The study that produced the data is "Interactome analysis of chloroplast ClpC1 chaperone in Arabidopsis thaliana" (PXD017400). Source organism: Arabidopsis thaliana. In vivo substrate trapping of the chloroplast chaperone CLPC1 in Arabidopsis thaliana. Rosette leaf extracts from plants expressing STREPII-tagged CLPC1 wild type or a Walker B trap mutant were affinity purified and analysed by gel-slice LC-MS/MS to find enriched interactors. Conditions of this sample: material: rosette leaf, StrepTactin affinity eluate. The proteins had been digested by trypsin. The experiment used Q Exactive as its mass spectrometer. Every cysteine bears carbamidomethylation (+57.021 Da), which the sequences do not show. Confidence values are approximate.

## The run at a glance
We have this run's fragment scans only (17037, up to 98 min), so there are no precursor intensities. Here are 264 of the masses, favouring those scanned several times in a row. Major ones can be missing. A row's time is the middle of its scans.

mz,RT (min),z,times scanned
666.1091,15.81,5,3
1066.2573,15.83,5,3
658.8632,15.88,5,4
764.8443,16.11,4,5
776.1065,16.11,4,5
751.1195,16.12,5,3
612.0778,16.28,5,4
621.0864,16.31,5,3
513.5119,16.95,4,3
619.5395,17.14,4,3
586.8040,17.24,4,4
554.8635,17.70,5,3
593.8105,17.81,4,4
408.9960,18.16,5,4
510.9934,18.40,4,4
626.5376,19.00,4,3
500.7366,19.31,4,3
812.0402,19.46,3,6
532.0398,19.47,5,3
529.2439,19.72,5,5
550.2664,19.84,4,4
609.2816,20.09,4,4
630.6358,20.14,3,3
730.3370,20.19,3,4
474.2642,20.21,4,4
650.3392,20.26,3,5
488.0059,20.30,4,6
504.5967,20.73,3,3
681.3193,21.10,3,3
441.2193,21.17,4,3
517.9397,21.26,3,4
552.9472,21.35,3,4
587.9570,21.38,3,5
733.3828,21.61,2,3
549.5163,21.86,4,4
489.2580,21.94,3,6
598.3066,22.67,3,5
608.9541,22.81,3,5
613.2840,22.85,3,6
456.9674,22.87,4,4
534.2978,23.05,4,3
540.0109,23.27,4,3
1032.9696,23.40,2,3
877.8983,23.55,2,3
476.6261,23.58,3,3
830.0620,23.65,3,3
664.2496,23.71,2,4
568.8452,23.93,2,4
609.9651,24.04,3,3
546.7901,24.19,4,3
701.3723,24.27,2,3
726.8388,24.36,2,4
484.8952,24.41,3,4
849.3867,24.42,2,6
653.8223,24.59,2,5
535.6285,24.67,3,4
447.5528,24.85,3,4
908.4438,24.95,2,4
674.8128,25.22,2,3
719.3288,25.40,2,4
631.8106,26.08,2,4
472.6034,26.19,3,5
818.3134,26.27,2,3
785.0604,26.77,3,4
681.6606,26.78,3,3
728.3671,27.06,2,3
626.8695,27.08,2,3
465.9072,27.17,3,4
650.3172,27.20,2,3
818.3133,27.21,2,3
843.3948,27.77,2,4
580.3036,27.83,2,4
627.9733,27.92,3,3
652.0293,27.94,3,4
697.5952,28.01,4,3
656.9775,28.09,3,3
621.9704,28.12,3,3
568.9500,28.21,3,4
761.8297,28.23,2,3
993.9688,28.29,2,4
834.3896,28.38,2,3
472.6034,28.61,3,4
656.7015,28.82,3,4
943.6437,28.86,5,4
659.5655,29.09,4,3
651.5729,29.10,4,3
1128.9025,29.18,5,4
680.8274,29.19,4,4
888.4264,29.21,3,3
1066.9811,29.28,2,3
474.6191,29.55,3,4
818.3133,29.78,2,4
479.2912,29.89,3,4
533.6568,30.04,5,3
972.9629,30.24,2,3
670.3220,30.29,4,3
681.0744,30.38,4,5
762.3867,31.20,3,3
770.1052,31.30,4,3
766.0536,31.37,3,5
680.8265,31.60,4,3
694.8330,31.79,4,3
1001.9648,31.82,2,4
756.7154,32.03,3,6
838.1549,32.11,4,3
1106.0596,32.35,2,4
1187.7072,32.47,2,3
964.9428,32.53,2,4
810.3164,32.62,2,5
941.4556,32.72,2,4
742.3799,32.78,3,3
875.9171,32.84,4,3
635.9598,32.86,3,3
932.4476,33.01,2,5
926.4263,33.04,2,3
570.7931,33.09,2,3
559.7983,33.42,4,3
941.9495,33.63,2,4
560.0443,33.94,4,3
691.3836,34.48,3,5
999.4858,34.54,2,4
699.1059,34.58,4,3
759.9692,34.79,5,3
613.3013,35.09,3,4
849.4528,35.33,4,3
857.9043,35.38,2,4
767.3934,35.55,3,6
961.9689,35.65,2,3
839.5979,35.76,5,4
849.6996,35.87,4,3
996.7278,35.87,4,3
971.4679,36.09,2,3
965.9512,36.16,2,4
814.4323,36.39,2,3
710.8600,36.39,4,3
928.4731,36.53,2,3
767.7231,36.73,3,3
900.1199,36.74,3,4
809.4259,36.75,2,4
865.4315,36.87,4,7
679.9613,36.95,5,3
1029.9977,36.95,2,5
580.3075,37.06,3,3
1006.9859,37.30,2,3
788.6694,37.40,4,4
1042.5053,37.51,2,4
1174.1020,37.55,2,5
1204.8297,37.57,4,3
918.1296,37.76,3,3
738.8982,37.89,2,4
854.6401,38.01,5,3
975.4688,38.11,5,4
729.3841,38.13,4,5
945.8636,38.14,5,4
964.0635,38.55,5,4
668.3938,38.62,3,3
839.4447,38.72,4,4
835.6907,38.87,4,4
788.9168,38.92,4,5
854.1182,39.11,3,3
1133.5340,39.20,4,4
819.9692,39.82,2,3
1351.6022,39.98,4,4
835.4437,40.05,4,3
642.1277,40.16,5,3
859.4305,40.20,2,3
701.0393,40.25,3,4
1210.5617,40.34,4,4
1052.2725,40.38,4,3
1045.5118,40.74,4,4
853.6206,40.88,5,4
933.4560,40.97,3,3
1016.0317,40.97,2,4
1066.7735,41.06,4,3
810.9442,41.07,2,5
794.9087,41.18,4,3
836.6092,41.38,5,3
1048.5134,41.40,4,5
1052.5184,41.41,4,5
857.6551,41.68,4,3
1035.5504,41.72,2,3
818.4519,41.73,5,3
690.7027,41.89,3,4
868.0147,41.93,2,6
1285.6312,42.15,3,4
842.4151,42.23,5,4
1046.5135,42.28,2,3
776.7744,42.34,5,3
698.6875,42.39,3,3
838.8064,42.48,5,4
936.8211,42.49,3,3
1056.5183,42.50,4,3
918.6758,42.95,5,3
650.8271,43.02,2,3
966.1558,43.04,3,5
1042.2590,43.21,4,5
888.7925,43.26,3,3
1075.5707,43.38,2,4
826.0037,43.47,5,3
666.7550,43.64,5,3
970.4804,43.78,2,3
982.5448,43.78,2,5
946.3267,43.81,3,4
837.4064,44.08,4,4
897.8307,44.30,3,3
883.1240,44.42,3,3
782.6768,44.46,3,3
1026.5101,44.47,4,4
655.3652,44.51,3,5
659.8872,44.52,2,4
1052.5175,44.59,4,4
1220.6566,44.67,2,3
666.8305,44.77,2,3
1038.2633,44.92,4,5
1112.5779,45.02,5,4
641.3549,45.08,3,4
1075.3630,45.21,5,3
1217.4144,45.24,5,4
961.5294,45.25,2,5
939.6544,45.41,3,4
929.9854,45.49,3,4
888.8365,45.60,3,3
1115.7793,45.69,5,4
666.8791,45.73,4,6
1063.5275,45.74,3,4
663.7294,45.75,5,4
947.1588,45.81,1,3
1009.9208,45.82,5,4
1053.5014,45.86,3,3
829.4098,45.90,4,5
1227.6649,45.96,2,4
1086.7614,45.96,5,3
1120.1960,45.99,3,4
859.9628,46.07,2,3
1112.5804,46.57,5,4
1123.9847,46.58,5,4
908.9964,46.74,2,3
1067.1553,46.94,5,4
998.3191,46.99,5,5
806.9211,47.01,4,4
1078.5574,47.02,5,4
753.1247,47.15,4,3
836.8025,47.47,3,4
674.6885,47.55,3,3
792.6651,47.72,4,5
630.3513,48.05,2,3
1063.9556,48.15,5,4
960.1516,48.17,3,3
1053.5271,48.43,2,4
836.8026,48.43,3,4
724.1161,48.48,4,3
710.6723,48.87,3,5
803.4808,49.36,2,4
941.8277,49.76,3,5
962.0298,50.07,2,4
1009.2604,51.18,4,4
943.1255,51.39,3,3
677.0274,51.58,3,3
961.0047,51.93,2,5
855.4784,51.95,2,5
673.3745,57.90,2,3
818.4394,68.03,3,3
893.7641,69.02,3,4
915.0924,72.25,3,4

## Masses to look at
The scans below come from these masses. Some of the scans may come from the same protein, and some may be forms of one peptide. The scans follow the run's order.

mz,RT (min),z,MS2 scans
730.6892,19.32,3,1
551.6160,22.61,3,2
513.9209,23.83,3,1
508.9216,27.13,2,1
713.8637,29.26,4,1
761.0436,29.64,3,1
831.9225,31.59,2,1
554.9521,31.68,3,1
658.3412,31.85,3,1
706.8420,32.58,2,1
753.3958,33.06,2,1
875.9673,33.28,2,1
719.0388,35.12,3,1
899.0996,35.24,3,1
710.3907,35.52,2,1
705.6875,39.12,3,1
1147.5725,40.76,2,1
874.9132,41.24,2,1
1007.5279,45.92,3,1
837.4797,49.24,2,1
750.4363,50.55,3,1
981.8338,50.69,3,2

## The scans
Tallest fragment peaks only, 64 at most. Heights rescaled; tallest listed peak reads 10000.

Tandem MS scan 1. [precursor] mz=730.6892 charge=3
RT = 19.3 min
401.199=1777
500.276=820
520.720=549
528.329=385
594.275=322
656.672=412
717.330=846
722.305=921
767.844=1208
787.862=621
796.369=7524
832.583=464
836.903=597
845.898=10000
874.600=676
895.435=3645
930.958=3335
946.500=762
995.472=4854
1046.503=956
Fragment assignments: 946.500: y8 | 767.844: y14^2+ | 796.369: y15^2+ | 845.898: y16^2+ | 895.435: y17^2+ | 930.958: y18^2+ | 995.472: y19^2+ | 401.199: b4 | 500.276: b5 | 787.862: y15-NH3^2+ | 836.903: y16-H2O^2+
Shortlist:
  VTEAVVGSGEEADKARDDVDK - 90%
From: Late embryogenesis abundant protein (LEA) family protein (AXX17_At5g42430, A0A178UQA5)

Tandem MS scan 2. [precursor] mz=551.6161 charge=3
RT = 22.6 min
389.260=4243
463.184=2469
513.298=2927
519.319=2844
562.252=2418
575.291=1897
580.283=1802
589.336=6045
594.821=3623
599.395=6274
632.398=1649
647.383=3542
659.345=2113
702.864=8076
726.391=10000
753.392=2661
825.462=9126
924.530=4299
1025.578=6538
Fragment assignments: 589.336: y6 | 726.391: y7 | 825.462: y8 | 924.530: y9 | 1025.578: y10 | 513.298: y10^2+ | 594.821: y11^2+ | 659.345: y12^2+ | 702.864: y13^2+
Shortlist:
  TFSEYTVVHSGQVAK - 99%
From: Alcohol dehydrogenase class-P (ADH1, P06525)

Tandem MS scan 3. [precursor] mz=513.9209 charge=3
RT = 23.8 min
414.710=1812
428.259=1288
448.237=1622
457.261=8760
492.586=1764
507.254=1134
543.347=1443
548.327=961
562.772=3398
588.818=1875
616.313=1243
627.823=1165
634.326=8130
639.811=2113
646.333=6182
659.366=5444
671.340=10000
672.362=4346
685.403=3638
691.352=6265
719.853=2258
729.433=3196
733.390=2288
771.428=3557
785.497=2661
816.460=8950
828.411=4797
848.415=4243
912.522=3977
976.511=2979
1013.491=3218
Fragment assignments: 448.237: y4 | 634.326: y5 | 733.390: y6 | 848.415: y7 | 976.511: y8 | 588.818: y10^2+ | 646.333: y11^2+ | 719.853: y12^2+ | 616.313: y5-H2O | 492.586: precursor-CH4SO^3+
Shortlist:
  TM[Oxidation]DTVKDVWETAK - 99%
From: Late embryogenesis abundant protein (LEA) family protein (AXX17_At5g42430, A0A178UQA5)

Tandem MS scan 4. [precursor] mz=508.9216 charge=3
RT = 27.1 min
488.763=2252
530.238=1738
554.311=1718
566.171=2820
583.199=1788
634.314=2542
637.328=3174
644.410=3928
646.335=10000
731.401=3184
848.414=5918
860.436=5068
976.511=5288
Fragment assignments: 634.314: y5 | 848.414: y7 | 976.511: y8 | 488.763: y8^2+ | 646.335: y11^2+ | 637.328: y11-H2O^2+ | 530.238: b5-H2O
Shortlist:
  TMDTVKDVWETAK as its M+1 isotope - 90%
From: Late embryogenesis abundant protein (LEA) family protein (AXX17_At5g42430, A0A178UQA5)

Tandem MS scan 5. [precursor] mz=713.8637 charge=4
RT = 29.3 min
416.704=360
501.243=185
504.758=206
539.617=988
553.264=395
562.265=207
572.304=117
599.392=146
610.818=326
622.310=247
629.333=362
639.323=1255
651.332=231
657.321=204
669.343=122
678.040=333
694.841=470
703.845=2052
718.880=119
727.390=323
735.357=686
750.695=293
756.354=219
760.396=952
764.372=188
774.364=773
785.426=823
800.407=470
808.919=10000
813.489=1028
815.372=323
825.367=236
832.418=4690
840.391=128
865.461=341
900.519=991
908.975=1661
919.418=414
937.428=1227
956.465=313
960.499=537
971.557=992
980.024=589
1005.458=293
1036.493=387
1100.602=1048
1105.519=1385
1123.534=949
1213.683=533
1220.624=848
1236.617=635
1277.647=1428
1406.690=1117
Fragment assignments: 501.243: y3 | 735.357: y5 | 832.418: y6 | 416.704: y6^2+ | 960.499: y7 | 1220.624: y9 | 610.818: y9^2+ | 1277.647: y10 | 639.323: y10^2+ | 1406.690: y11 | 703.845: y11^2+ | 760.396: y12^2+ | 808.919: y13^2+ | 539.617: y13^3+ | 865.461: y14^2+ | 908.975: y15^2+ | 572.304: b5 | 774.364: b7 | 937.428: b8 | 1036.493: b9 | 1123.534: b10 | 562.265: b10^2+ | 1236.617: b11 | 815.372: y6-NH3 | 694.841: y11-H2O^2+ | 800.407: y13-NH3^2+ | 756.354: b7-H2O | 919.418: b8-H2O | 1105.519: b10-H2O | 553.264: b10-H2O^2+
Shortlist:
  LSKDQSDYVSIPIEGPYKPPHYRY - 99%
From: Adenosylhomocysteinase 1 (SAHH1, O23255)

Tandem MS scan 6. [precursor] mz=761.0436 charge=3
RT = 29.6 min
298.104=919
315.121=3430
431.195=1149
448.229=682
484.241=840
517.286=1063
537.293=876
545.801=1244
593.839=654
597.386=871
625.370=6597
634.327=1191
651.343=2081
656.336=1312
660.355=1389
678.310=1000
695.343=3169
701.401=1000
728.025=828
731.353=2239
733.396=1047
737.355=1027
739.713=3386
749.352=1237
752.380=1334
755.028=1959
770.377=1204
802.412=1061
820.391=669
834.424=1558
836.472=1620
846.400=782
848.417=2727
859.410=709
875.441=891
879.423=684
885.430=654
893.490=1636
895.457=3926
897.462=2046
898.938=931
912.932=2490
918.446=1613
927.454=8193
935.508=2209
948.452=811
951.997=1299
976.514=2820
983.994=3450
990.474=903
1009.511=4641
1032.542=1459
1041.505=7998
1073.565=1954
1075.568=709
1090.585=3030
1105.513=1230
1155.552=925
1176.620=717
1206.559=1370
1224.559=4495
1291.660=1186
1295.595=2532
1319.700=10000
Against scan 3, the neutral mass is about 741.37 Da heavier. Shared peaks include scan 3's y5, y6, y7 and y8.
Fragment assignments: 634.327: y5 | 733.396: y6 | 848.417: y7 | 976.514: y8 | 1075.568: y9 | 1176.620: y10 | 1291.660: y11 | 770.377: y13^2+ | 834.424: y14^2+ | 898.938: y15^2+ | 927.454: y16^2+ | 983.994: y17^2+ | 656.336: y17^3+ | 1041.505: y18^2+ | 990.474: b9 | 895.457: y16-CH4SO^2+ | 918.446: y16-H2O^2+ | 951.997: y17-CH4SO^2+ | 1009.511: y18-CH4SO^2+ | 298.104: b3-NH3 | 739.713: precursor-CH4SO^3+ | 755.028: precursor-H2O^3+
Shortlist:
  AQDIGEKTM[Oxidation]DTVKDVWETAK - 99%
From: Late embryogenesis abundant protein (LEA) family protein (AXX17_At5g42430, A0A178UQA5)

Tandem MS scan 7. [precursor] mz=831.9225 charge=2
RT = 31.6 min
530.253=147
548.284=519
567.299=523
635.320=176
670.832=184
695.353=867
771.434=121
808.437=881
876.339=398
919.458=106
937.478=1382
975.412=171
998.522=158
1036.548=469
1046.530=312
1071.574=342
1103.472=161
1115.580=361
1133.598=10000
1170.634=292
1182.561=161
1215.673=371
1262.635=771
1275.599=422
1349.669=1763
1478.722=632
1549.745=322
Fragment assignments: 548.284: y5 | 695.353: y6 | 808.437: y7 | 937.478: y8 | 1036.548: y9 | 1133.598: y10 | 567.299: y10^2+ | 1262.635: y11 | 1349.669: y12 | 1478.722: y13 | 1549.745: y14 | 530.253: b5 | 1115.580: b10 | 919.458: y8-H2O
Shortlist:
  IAESEPVELFSSAQR - 99%
From: SEED MATURATION PROTEIN 1 (SMP1, Q9LE44)

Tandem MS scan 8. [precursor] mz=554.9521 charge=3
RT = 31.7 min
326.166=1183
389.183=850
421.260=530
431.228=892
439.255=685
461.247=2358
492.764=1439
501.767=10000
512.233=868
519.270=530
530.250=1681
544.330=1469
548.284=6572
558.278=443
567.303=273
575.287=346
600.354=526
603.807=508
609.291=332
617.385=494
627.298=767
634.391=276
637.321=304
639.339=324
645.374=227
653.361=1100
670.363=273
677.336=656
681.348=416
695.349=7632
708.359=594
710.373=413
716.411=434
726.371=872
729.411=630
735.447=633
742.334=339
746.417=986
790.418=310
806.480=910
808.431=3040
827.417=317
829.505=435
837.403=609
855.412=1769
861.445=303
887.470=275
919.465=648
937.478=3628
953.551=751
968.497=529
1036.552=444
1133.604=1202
Same neutral mass as scan 7, at another charge and at about the same time. Shared peaks include that scan's b5, y5, y6, y7, y8, y9, y10 and y10^2+.
Fragment assignments: 461.247: y4 | 548.284: y5 | 695.349: y6 | 808.431: y7 | 937.478: y8 | 1036.552: y9 | 1133.604: y10 | 567.303: y10^2+ | 530.250: b5 | 627.298: b6 | 726.371: b7 | 855.412: b8 | 968.497: b9 | 677.336: y6-H2O | 790.418: y7-H2O | 919.465: y8-H2O | 512.233: b5-H2O | 609.291: b6-H2O | 708.359: b7-H2O | 837.403: b8-H2O | 827.417: a8 | 439.255: int PVEL
Shortlist:
  IAESEPVELFSSAQR - 99%
From: SEED MATURATION PROTEIN 1 (SMP1, Q9LE44)

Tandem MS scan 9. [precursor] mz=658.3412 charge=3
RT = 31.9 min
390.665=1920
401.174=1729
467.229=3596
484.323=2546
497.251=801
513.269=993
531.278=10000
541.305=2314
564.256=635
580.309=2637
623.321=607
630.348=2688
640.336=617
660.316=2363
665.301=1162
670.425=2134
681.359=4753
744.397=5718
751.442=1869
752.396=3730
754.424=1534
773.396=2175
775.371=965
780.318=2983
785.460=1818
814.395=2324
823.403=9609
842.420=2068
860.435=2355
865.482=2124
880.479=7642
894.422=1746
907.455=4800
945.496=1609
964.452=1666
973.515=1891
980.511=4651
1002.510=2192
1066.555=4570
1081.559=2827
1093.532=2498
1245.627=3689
Fragment assignments: 531.278: y5 | 630.348: y6 | 744.397: y7 | 907.455: y8 | 1093.532: y9 | 541.305: b5 | 751.442: b7 | 880.479: b8 | 1066.555: b9 | 513.269: y5-H2O | 623.321: int PPLEW
Shortlist:
  KDISPPLEWYNVPEGTK - 90%
From: PEBP (Phosphatidylethanolamine-binding protein) family protein (At5g01300, Q9M042)
Probable co-eluting peptide: RNPEYISLGCDSVPVLR [z=3] - 484.323: y4 | 497.251: b4 | 660.316: b5 | 670.425: y6 | 773.396: b6 | 973.515: b8 | 1002.510: y9

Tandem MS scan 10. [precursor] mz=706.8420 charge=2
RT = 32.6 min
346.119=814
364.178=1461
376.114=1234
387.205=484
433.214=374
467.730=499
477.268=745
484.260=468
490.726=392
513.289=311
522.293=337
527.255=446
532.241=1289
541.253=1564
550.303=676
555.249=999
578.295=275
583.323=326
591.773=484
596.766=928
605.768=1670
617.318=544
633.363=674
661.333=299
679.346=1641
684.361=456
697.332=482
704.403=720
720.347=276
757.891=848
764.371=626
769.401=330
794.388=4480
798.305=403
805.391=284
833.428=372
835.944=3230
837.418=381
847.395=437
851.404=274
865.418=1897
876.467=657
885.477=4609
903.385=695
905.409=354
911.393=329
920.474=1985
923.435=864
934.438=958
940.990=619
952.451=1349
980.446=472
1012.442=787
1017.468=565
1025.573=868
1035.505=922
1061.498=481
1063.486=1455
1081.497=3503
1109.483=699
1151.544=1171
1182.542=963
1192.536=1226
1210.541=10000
Fragment assignments: 550.303: b5 | 679.346: b6 | 865.418: b7 | 433.214: b7^2+ | 952.451: b8 | 1081.497: b9 | 541.253: b9^2+ | 1210.541: b10 | 605.768: b10^2+ | 661.333: b6-H2O | 847.395: b7-H2O | 934.438: b8-H2O | 467.730: b8-H2O^2+ | 1063.486: b9-H2O | 532.241: b9-H2O^2+ | 1192.536: b10-H2O | 596.766: b10-H2O^2+ | 1182.542: a10 | 578.295: int PTLHE | 764.371: int PTLHEW
Shortlist:
  TPTLHEWSEELA - 95%
From: Probable inactive nicotinamidase At3g16190 (At3g16190, Q93Z51)

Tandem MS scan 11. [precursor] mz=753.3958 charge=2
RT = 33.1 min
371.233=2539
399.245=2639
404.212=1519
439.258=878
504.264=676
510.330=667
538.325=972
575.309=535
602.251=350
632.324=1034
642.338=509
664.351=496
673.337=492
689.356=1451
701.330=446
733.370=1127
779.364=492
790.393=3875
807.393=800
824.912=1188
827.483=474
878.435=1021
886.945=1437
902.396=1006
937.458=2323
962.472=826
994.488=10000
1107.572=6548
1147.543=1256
Fragment assignments: 504.264: y4 | 575.309: y5 | 632.324: y6 | 733.370: y7 | 790.393: y8 | 937.458: y9 | 994.488: y10 | 1107.572: y11
Shortlist:
  AVDIIGFGTGAEVEK - 99%
From: Leucine aminopeptidase 1 (LAP1, P30184)

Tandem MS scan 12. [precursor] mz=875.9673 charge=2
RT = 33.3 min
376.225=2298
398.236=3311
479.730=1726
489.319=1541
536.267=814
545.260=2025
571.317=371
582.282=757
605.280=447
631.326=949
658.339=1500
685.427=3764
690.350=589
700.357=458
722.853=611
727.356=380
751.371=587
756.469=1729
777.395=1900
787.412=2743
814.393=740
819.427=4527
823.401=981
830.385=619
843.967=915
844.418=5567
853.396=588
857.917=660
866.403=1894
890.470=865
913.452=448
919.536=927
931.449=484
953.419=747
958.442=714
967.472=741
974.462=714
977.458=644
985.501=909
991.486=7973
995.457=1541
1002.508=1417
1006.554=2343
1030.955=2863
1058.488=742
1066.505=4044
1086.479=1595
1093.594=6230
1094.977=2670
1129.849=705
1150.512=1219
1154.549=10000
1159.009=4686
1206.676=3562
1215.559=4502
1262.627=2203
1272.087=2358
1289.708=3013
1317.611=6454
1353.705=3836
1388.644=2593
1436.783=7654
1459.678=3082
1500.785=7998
Fragment assignments: 376.225: y4 | 685.427: y7 | 756.469: y8 | 919.536: y9 | 1006.554: y10 | 1093.594: y11 | 1206.676: y12 | 1353.705: y13 | 1500.785: y14 | 819.427: y15^2+ | 545.260: b4 | 658.339: b5 | 995.457: b8 | 1066.505: b9 | 582.282: b10^2+ | 1262.627: b11 | 1289.708: y13-CH4SO | 1436.783: y14-CH4SO | 727.356: b6-H2O | 814.393: b7-H2O | 977.458: b8-H2O | 1002.508: b9-CH4SO | 967.472: a8 | 843.967: precursor-CH4SO^2+
Shortlist:
  IHFM[Oxidation]LSSYAPVISAAK - 99%
From: Tubulin alpha-5 chain (TUBA5, B9DHQ0)

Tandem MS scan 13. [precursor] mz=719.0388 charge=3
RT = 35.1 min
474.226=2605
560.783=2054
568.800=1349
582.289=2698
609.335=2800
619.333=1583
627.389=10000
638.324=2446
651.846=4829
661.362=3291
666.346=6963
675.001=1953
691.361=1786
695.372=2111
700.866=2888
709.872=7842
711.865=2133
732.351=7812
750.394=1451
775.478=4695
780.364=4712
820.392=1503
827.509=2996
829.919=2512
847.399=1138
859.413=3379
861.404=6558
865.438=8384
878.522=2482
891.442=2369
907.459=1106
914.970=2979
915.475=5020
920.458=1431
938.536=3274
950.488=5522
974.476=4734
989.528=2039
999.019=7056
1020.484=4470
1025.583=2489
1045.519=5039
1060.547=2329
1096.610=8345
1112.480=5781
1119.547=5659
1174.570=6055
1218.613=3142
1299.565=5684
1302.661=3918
Fragment assignments: 732.351: y7 | 861.404: y8 | 974.476: y9 | 1045.519: y10 | 1174.570: y11 | 1302.661: y12 | 829.919: y15^2+ | 865.438: y16^2+ | 914.970: y17^2+ | 950.488: y18^2+ | 999.019: y19^2+ | 666.346: y19^3+ | 582.289: int PAVANE | 915.475: y17^2+ M+1
Shortlist:
  GTPAVANEIKEALEGNDVEAK - 99%
From: Coatomer subunit beta-1 (At4g31480, Q9SV21) (or a close relative)

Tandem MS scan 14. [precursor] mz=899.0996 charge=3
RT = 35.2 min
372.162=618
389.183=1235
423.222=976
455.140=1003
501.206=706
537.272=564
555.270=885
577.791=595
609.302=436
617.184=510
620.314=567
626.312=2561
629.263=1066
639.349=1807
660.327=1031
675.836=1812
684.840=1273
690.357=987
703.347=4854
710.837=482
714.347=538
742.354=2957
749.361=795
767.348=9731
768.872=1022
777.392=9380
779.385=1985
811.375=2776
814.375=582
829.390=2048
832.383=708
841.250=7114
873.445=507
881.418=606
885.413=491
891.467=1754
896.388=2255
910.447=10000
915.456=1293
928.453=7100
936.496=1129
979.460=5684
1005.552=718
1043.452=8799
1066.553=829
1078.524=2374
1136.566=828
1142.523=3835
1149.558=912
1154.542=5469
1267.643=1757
Fragment assignments: 767.348: y7 | 896.388: y8 | 1043.452: y9 | 1142.523: y10 | 372.162: b3 | 501.206: b4 | 629.263: b5 | 742.354: b6 | 829.390: b7 | 928.453: b8 | 1154.542: b10 | 1267.643: b11 | 684.840: b12^2+ | 777.392: b14^2+ | 703.347: y7-CH4SO | 832.383: y8-CH4SO | 979.460: y9-CH4SO | 1078.524: y10-CH4SO | 1149.558: y11-CH4SO | 811.375: b7-H2O | 910.447: b8-H2O | 675.836: b12-H2O^2+ | 768.872: b14-NH3^2+ | 626.312: int PEITNA
Shortlist:
  AYHEQLSVPEITNAVFEPASM[Oxidation]M[Oxidation]AK - 99%
From: Tubulin alpha-5 chain (TUBA5, B9DHQ0)

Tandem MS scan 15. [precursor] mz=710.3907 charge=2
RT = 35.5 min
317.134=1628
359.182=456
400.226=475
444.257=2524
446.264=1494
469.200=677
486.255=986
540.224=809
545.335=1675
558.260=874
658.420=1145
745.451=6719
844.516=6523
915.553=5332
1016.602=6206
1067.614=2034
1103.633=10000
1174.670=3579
Fragment assignments: 446.264: y4 | 545.335: y5 | 658.420: y6 | 745.451: y7 | 844.516: y8 | 915.553: y9 | 1016.602: y10 | 1103.633: y11 | 1174.670: y12
Shortlist:
  SSAASTAVSIVDAIK - 99%
From: Malate dehydrogenase [NADP], chloroplastic (At5g58330, Q8H1E2)

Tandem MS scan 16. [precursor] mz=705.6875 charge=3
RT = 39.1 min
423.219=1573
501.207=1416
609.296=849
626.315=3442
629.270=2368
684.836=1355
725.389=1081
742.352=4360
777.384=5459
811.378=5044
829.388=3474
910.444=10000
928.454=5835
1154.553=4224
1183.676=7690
Relative to scan 14, this peptide measures about 580.24 Da lighter. Shared peaks include that scan's b4, b5, b6, b7, b8, b10, b12^2+ and b14^2+.
Fragment assignments: 501.207: b4 | 629.270: b5 | 742.352: b6 | 829.388: b7 | 928.454: b8 | 1154.553: b10 | 684.836: b12^2+ | 777.384: b14^2+ | 811.378: b7-H2O | 910.444: b8-H2O | 626.315: int PEITNA
Shortlist:
  AYHEQLSVPEITNAVFEPA - 90%
From: Tubulin alpha-5 chain (TUBA5, B9DHQ0)

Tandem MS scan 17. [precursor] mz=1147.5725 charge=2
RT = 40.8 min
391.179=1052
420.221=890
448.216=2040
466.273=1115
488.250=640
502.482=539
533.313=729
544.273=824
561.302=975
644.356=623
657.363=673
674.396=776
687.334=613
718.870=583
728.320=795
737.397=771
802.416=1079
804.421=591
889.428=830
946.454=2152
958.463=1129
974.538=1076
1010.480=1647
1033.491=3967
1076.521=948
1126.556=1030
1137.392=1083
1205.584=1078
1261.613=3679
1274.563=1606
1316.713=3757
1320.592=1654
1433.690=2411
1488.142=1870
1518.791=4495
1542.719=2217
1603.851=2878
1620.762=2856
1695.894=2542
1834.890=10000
Fragment assignments: 1205.584: y10 | 1320.592: y11 | 1620.762: y14 | 448.216: b4 | 561.302: b5 | 674.396: b6 | 974.538: b9 | 1316.713: b12 | 1518.791: b14 | 544.273: b5-NH3 | 657.363: b6-NH3 | 533.313: a5
Shortlist:
  AVNYLLSNVDKVSDWNESLQ - 90%
From: Coatomer subunit beta-1 (At4g31480, Q9SV21) (or a close relative)

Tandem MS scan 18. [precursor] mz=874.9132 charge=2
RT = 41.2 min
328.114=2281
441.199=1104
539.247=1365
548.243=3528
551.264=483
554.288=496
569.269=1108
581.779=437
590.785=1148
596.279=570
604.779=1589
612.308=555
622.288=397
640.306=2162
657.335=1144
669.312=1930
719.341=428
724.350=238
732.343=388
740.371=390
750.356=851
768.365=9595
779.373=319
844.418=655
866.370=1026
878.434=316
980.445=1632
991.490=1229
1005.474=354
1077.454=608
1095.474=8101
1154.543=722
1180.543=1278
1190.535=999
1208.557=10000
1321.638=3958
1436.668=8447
Fragment assignments: 569.269: b5 | 640.306: b6 | 768.365: b7 | 980.445: b9 | 1095.474: b10 | 548.243: b10^2+ | 1208.557: b11 | 604.779: b11^2+ | 1321.638: b12 | 1436.668: b13 | 750.356: b7-H2O | 1077.454: b10-H2O | 1190.535: b11-H2O | 612.308: a6 | 740.371: a7 | 328.114: int PDD | 441.199: int PDDL | 669.312: int PDDLID
Shortlist:
  TQTTHAQPDDLIDFF - 99%
From: Coatomer subunit beta-1 (At4g31480, Q9SV21) (or a close relative)

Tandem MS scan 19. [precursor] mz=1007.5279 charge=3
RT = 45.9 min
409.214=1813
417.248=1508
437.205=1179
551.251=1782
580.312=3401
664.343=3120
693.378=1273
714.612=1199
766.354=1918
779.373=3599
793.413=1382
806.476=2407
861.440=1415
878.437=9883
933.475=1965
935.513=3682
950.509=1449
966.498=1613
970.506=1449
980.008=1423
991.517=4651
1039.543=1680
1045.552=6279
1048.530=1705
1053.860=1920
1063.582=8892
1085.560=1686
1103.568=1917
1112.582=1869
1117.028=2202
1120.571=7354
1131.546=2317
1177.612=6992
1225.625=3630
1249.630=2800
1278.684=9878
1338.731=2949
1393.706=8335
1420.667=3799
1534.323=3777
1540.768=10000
Fragment assignments: 417.248: y3 | 580.312: y4 | 806.476: y6 | 935.513: y7 | 1063.582: y9 | 1177.612: y10 | 1278.684: y11 | 1393.706: y12 | 1540.768: y13 | 1225.625: b12 | 1338.731: b13 | 1045.552: y9-H2O | 966.498: b10-NH3 | 970.506: b19-H2O^2+
Shortlist:
  DSLVQSGAKPELIAAFDTNGAELLYEIR - 90%
From: Rubisco accumulation factor 1.1, chloroplastic (RAF1.1, Q9LKR8)

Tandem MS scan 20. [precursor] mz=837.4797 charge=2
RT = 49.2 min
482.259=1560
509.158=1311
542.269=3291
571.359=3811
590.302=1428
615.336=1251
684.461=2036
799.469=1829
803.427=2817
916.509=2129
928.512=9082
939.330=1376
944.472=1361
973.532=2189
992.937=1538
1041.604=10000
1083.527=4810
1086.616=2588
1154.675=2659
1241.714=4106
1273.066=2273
Fragment assignments: 571.359: y5 | 799.469: y7 | 928.512: y8 | 1041.604: y9 | 1154.675: y10 | 1241.714: y11
Shortlist:
  ATLFSLLEDIPVTVR - 90%
From: D-ribulose kinase (XK1, Q8L794)
Probable co-eluting peptide: LGHNFVGTEQILLGLIGEGTGIAAK [z=3] - 803.427: y9 | 916.509: y10 | 1083.527: b10 | 1086.616: y12

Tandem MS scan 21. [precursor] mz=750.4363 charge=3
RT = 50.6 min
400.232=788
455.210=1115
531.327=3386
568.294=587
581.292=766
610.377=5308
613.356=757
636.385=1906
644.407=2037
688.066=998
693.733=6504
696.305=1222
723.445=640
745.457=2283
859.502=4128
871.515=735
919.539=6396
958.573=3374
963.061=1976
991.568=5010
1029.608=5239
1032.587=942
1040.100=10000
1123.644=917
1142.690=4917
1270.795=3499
Fragment assignments: 531.327: y5 | 644.407: y6 | 745.457: y7 | 859.502: y8 | 958.573: y9 | 1029.608: y10 | 1142.690: y11 | 1270.795: y12 | 919.539: y17^2+ | 963.061: y18^2+ | 991.568: y19^2+ | 1040.100: y20^2+ | 693.733: y20^3+ | 581.292: int PGSPLE
Shortlist:
  VAPGSPLEDIKLAVNTIGSLVR - 99%
From: Geranylgeranyl diphosphate reductase, chloroplastic (CHLP, Q9CA67)

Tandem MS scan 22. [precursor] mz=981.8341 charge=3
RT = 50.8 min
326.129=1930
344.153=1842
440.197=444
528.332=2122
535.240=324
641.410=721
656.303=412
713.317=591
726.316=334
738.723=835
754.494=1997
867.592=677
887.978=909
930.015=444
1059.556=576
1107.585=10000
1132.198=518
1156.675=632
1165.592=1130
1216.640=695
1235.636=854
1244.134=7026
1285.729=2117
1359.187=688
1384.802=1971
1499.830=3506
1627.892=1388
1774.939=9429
Fragment assignments: 528.332: y5 | 641.410: y6 | 754.494: y7 | 867.592: y8 | 1156.675: y10 | 1285.729: y11 | 1384.802: y12 | 1499.830: y13 | 1627.892: y14 | 1774.939: y15 | 887.978: y15^2+ | 1107.585: y19^2+ | 1244.134: y22^2+ | 1235.636: y22-NH3^2+
Shortlist:
  EVDIGTDPNEVFQDVEW[Dioxidation]AILIGAKPR - 40%
From: Malate dehydrogenase [NADP], chloroplastic (At5g58330, Q8H1E2), if the peptide is right

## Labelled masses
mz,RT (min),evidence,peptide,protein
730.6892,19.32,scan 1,VTEAVVGSGEEADKARDDVDK,Late embryogenesis abundant protein (LEA) family protein (A0A178UQA5)
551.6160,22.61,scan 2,TFSEYTVVHSGQVAK,ADH1
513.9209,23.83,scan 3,TM[Oxidation]DTVKDVWETAK,Late embryogenesis abundant protein (LEA) family protein (A0A178UQA5)
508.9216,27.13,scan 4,TMDTVKDVWETAK as its M+1 isotope,Late embryogenesis abundant protein (LEA) family protein (A0A178UQA5)
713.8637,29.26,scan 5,LSKDQSDYVSIPIEGPYKPPHYRY,SAHH1
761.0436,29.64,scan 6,AQDIGEKTM[Oxidation]DTVKDVWETAK,Late embryogenesis abundant protein (LEA) family protein (A0A178UQA5)
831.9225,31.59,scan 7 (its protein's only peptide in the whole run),IAESEPVELFSSAQR,SMP1 (rests on one peptide)
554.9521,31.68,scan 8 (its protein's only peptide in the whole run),IAESEPVELFSSAQR,SMP1 (rests on one peptide)
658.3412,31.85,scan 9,KDISPPLEWYNVPEGTK,PEBP (Phosphatidylethanolamine-binding protein) family protein (Q9M042)
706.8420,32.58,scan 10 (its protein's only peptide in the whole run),TPTLHEWSEELA,At3g16190 (rests on one peptide)
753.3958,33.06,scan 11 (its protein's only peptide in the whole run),AVDIIGFGTGAEVEK,LAP1 (rests on one peptide)
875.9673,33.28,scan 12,IHFM[Oxidation]LSSYAPVISAAK,TUBA5
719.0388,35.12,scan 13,GTPAVANEIKEALEGNDVEAK,At4g31480 (or a close relative)
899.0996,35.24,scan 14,AYHEQLSVPEITNAVFEPASM[Oxidation]M[Oxidation]AK,TUBA5
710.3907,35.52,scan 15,SSAASTAVSIVDAIK,At5g58330
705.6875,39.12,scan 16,AYHEQLSVPEITNAVFEPA,TUBA5
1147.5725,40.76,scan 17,AVNYLLSNVDKVSDWNESLQ,At4g31480 (or a close relative)
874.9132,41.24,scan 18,TQTTHAQPDDLIDFF,At4g31480 (or a close relative)
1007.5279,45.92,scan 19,DSLVQSGAKPELIAAFDTNGAELLYEIR,RAF1.1
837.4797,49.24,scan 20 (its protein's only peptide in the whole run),ATLFSLLEDIPVTVR,XK1 (rests on one peptide)
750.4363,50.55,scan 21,VAPGSPLEDIKLAVNTIGSLVR,CHLP
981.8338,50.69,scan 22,EVDIGTDPNEVFQDVEW[Dioxidation]AILIGAKPR (only a guess),"At5g58330, if the peptide is right"

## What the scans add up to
- Scans 1, 3, 4 and 6: 3 peptides of Late embryogenesis abundant protein (LEA) family protein (AXX17_At5g42430, A0A178UQA5). These scans cover residues 275-294 and 300-320 of its 342 residues.
- Scans 12, 14 and 16: 3 peptides of Tubulin alpha-5 chain (TUBA5, B9DHQ0). These scans cover residues 265-304 of its 450 residues.
- Scans 13, 17 and 18: 3 peptides of Coatomer subunit beta-1 (At4g31480, Q9SV21). These scans cover residues 14-34, 203-222 and 662-676 of its 948 residues. Each could also come from a close relative.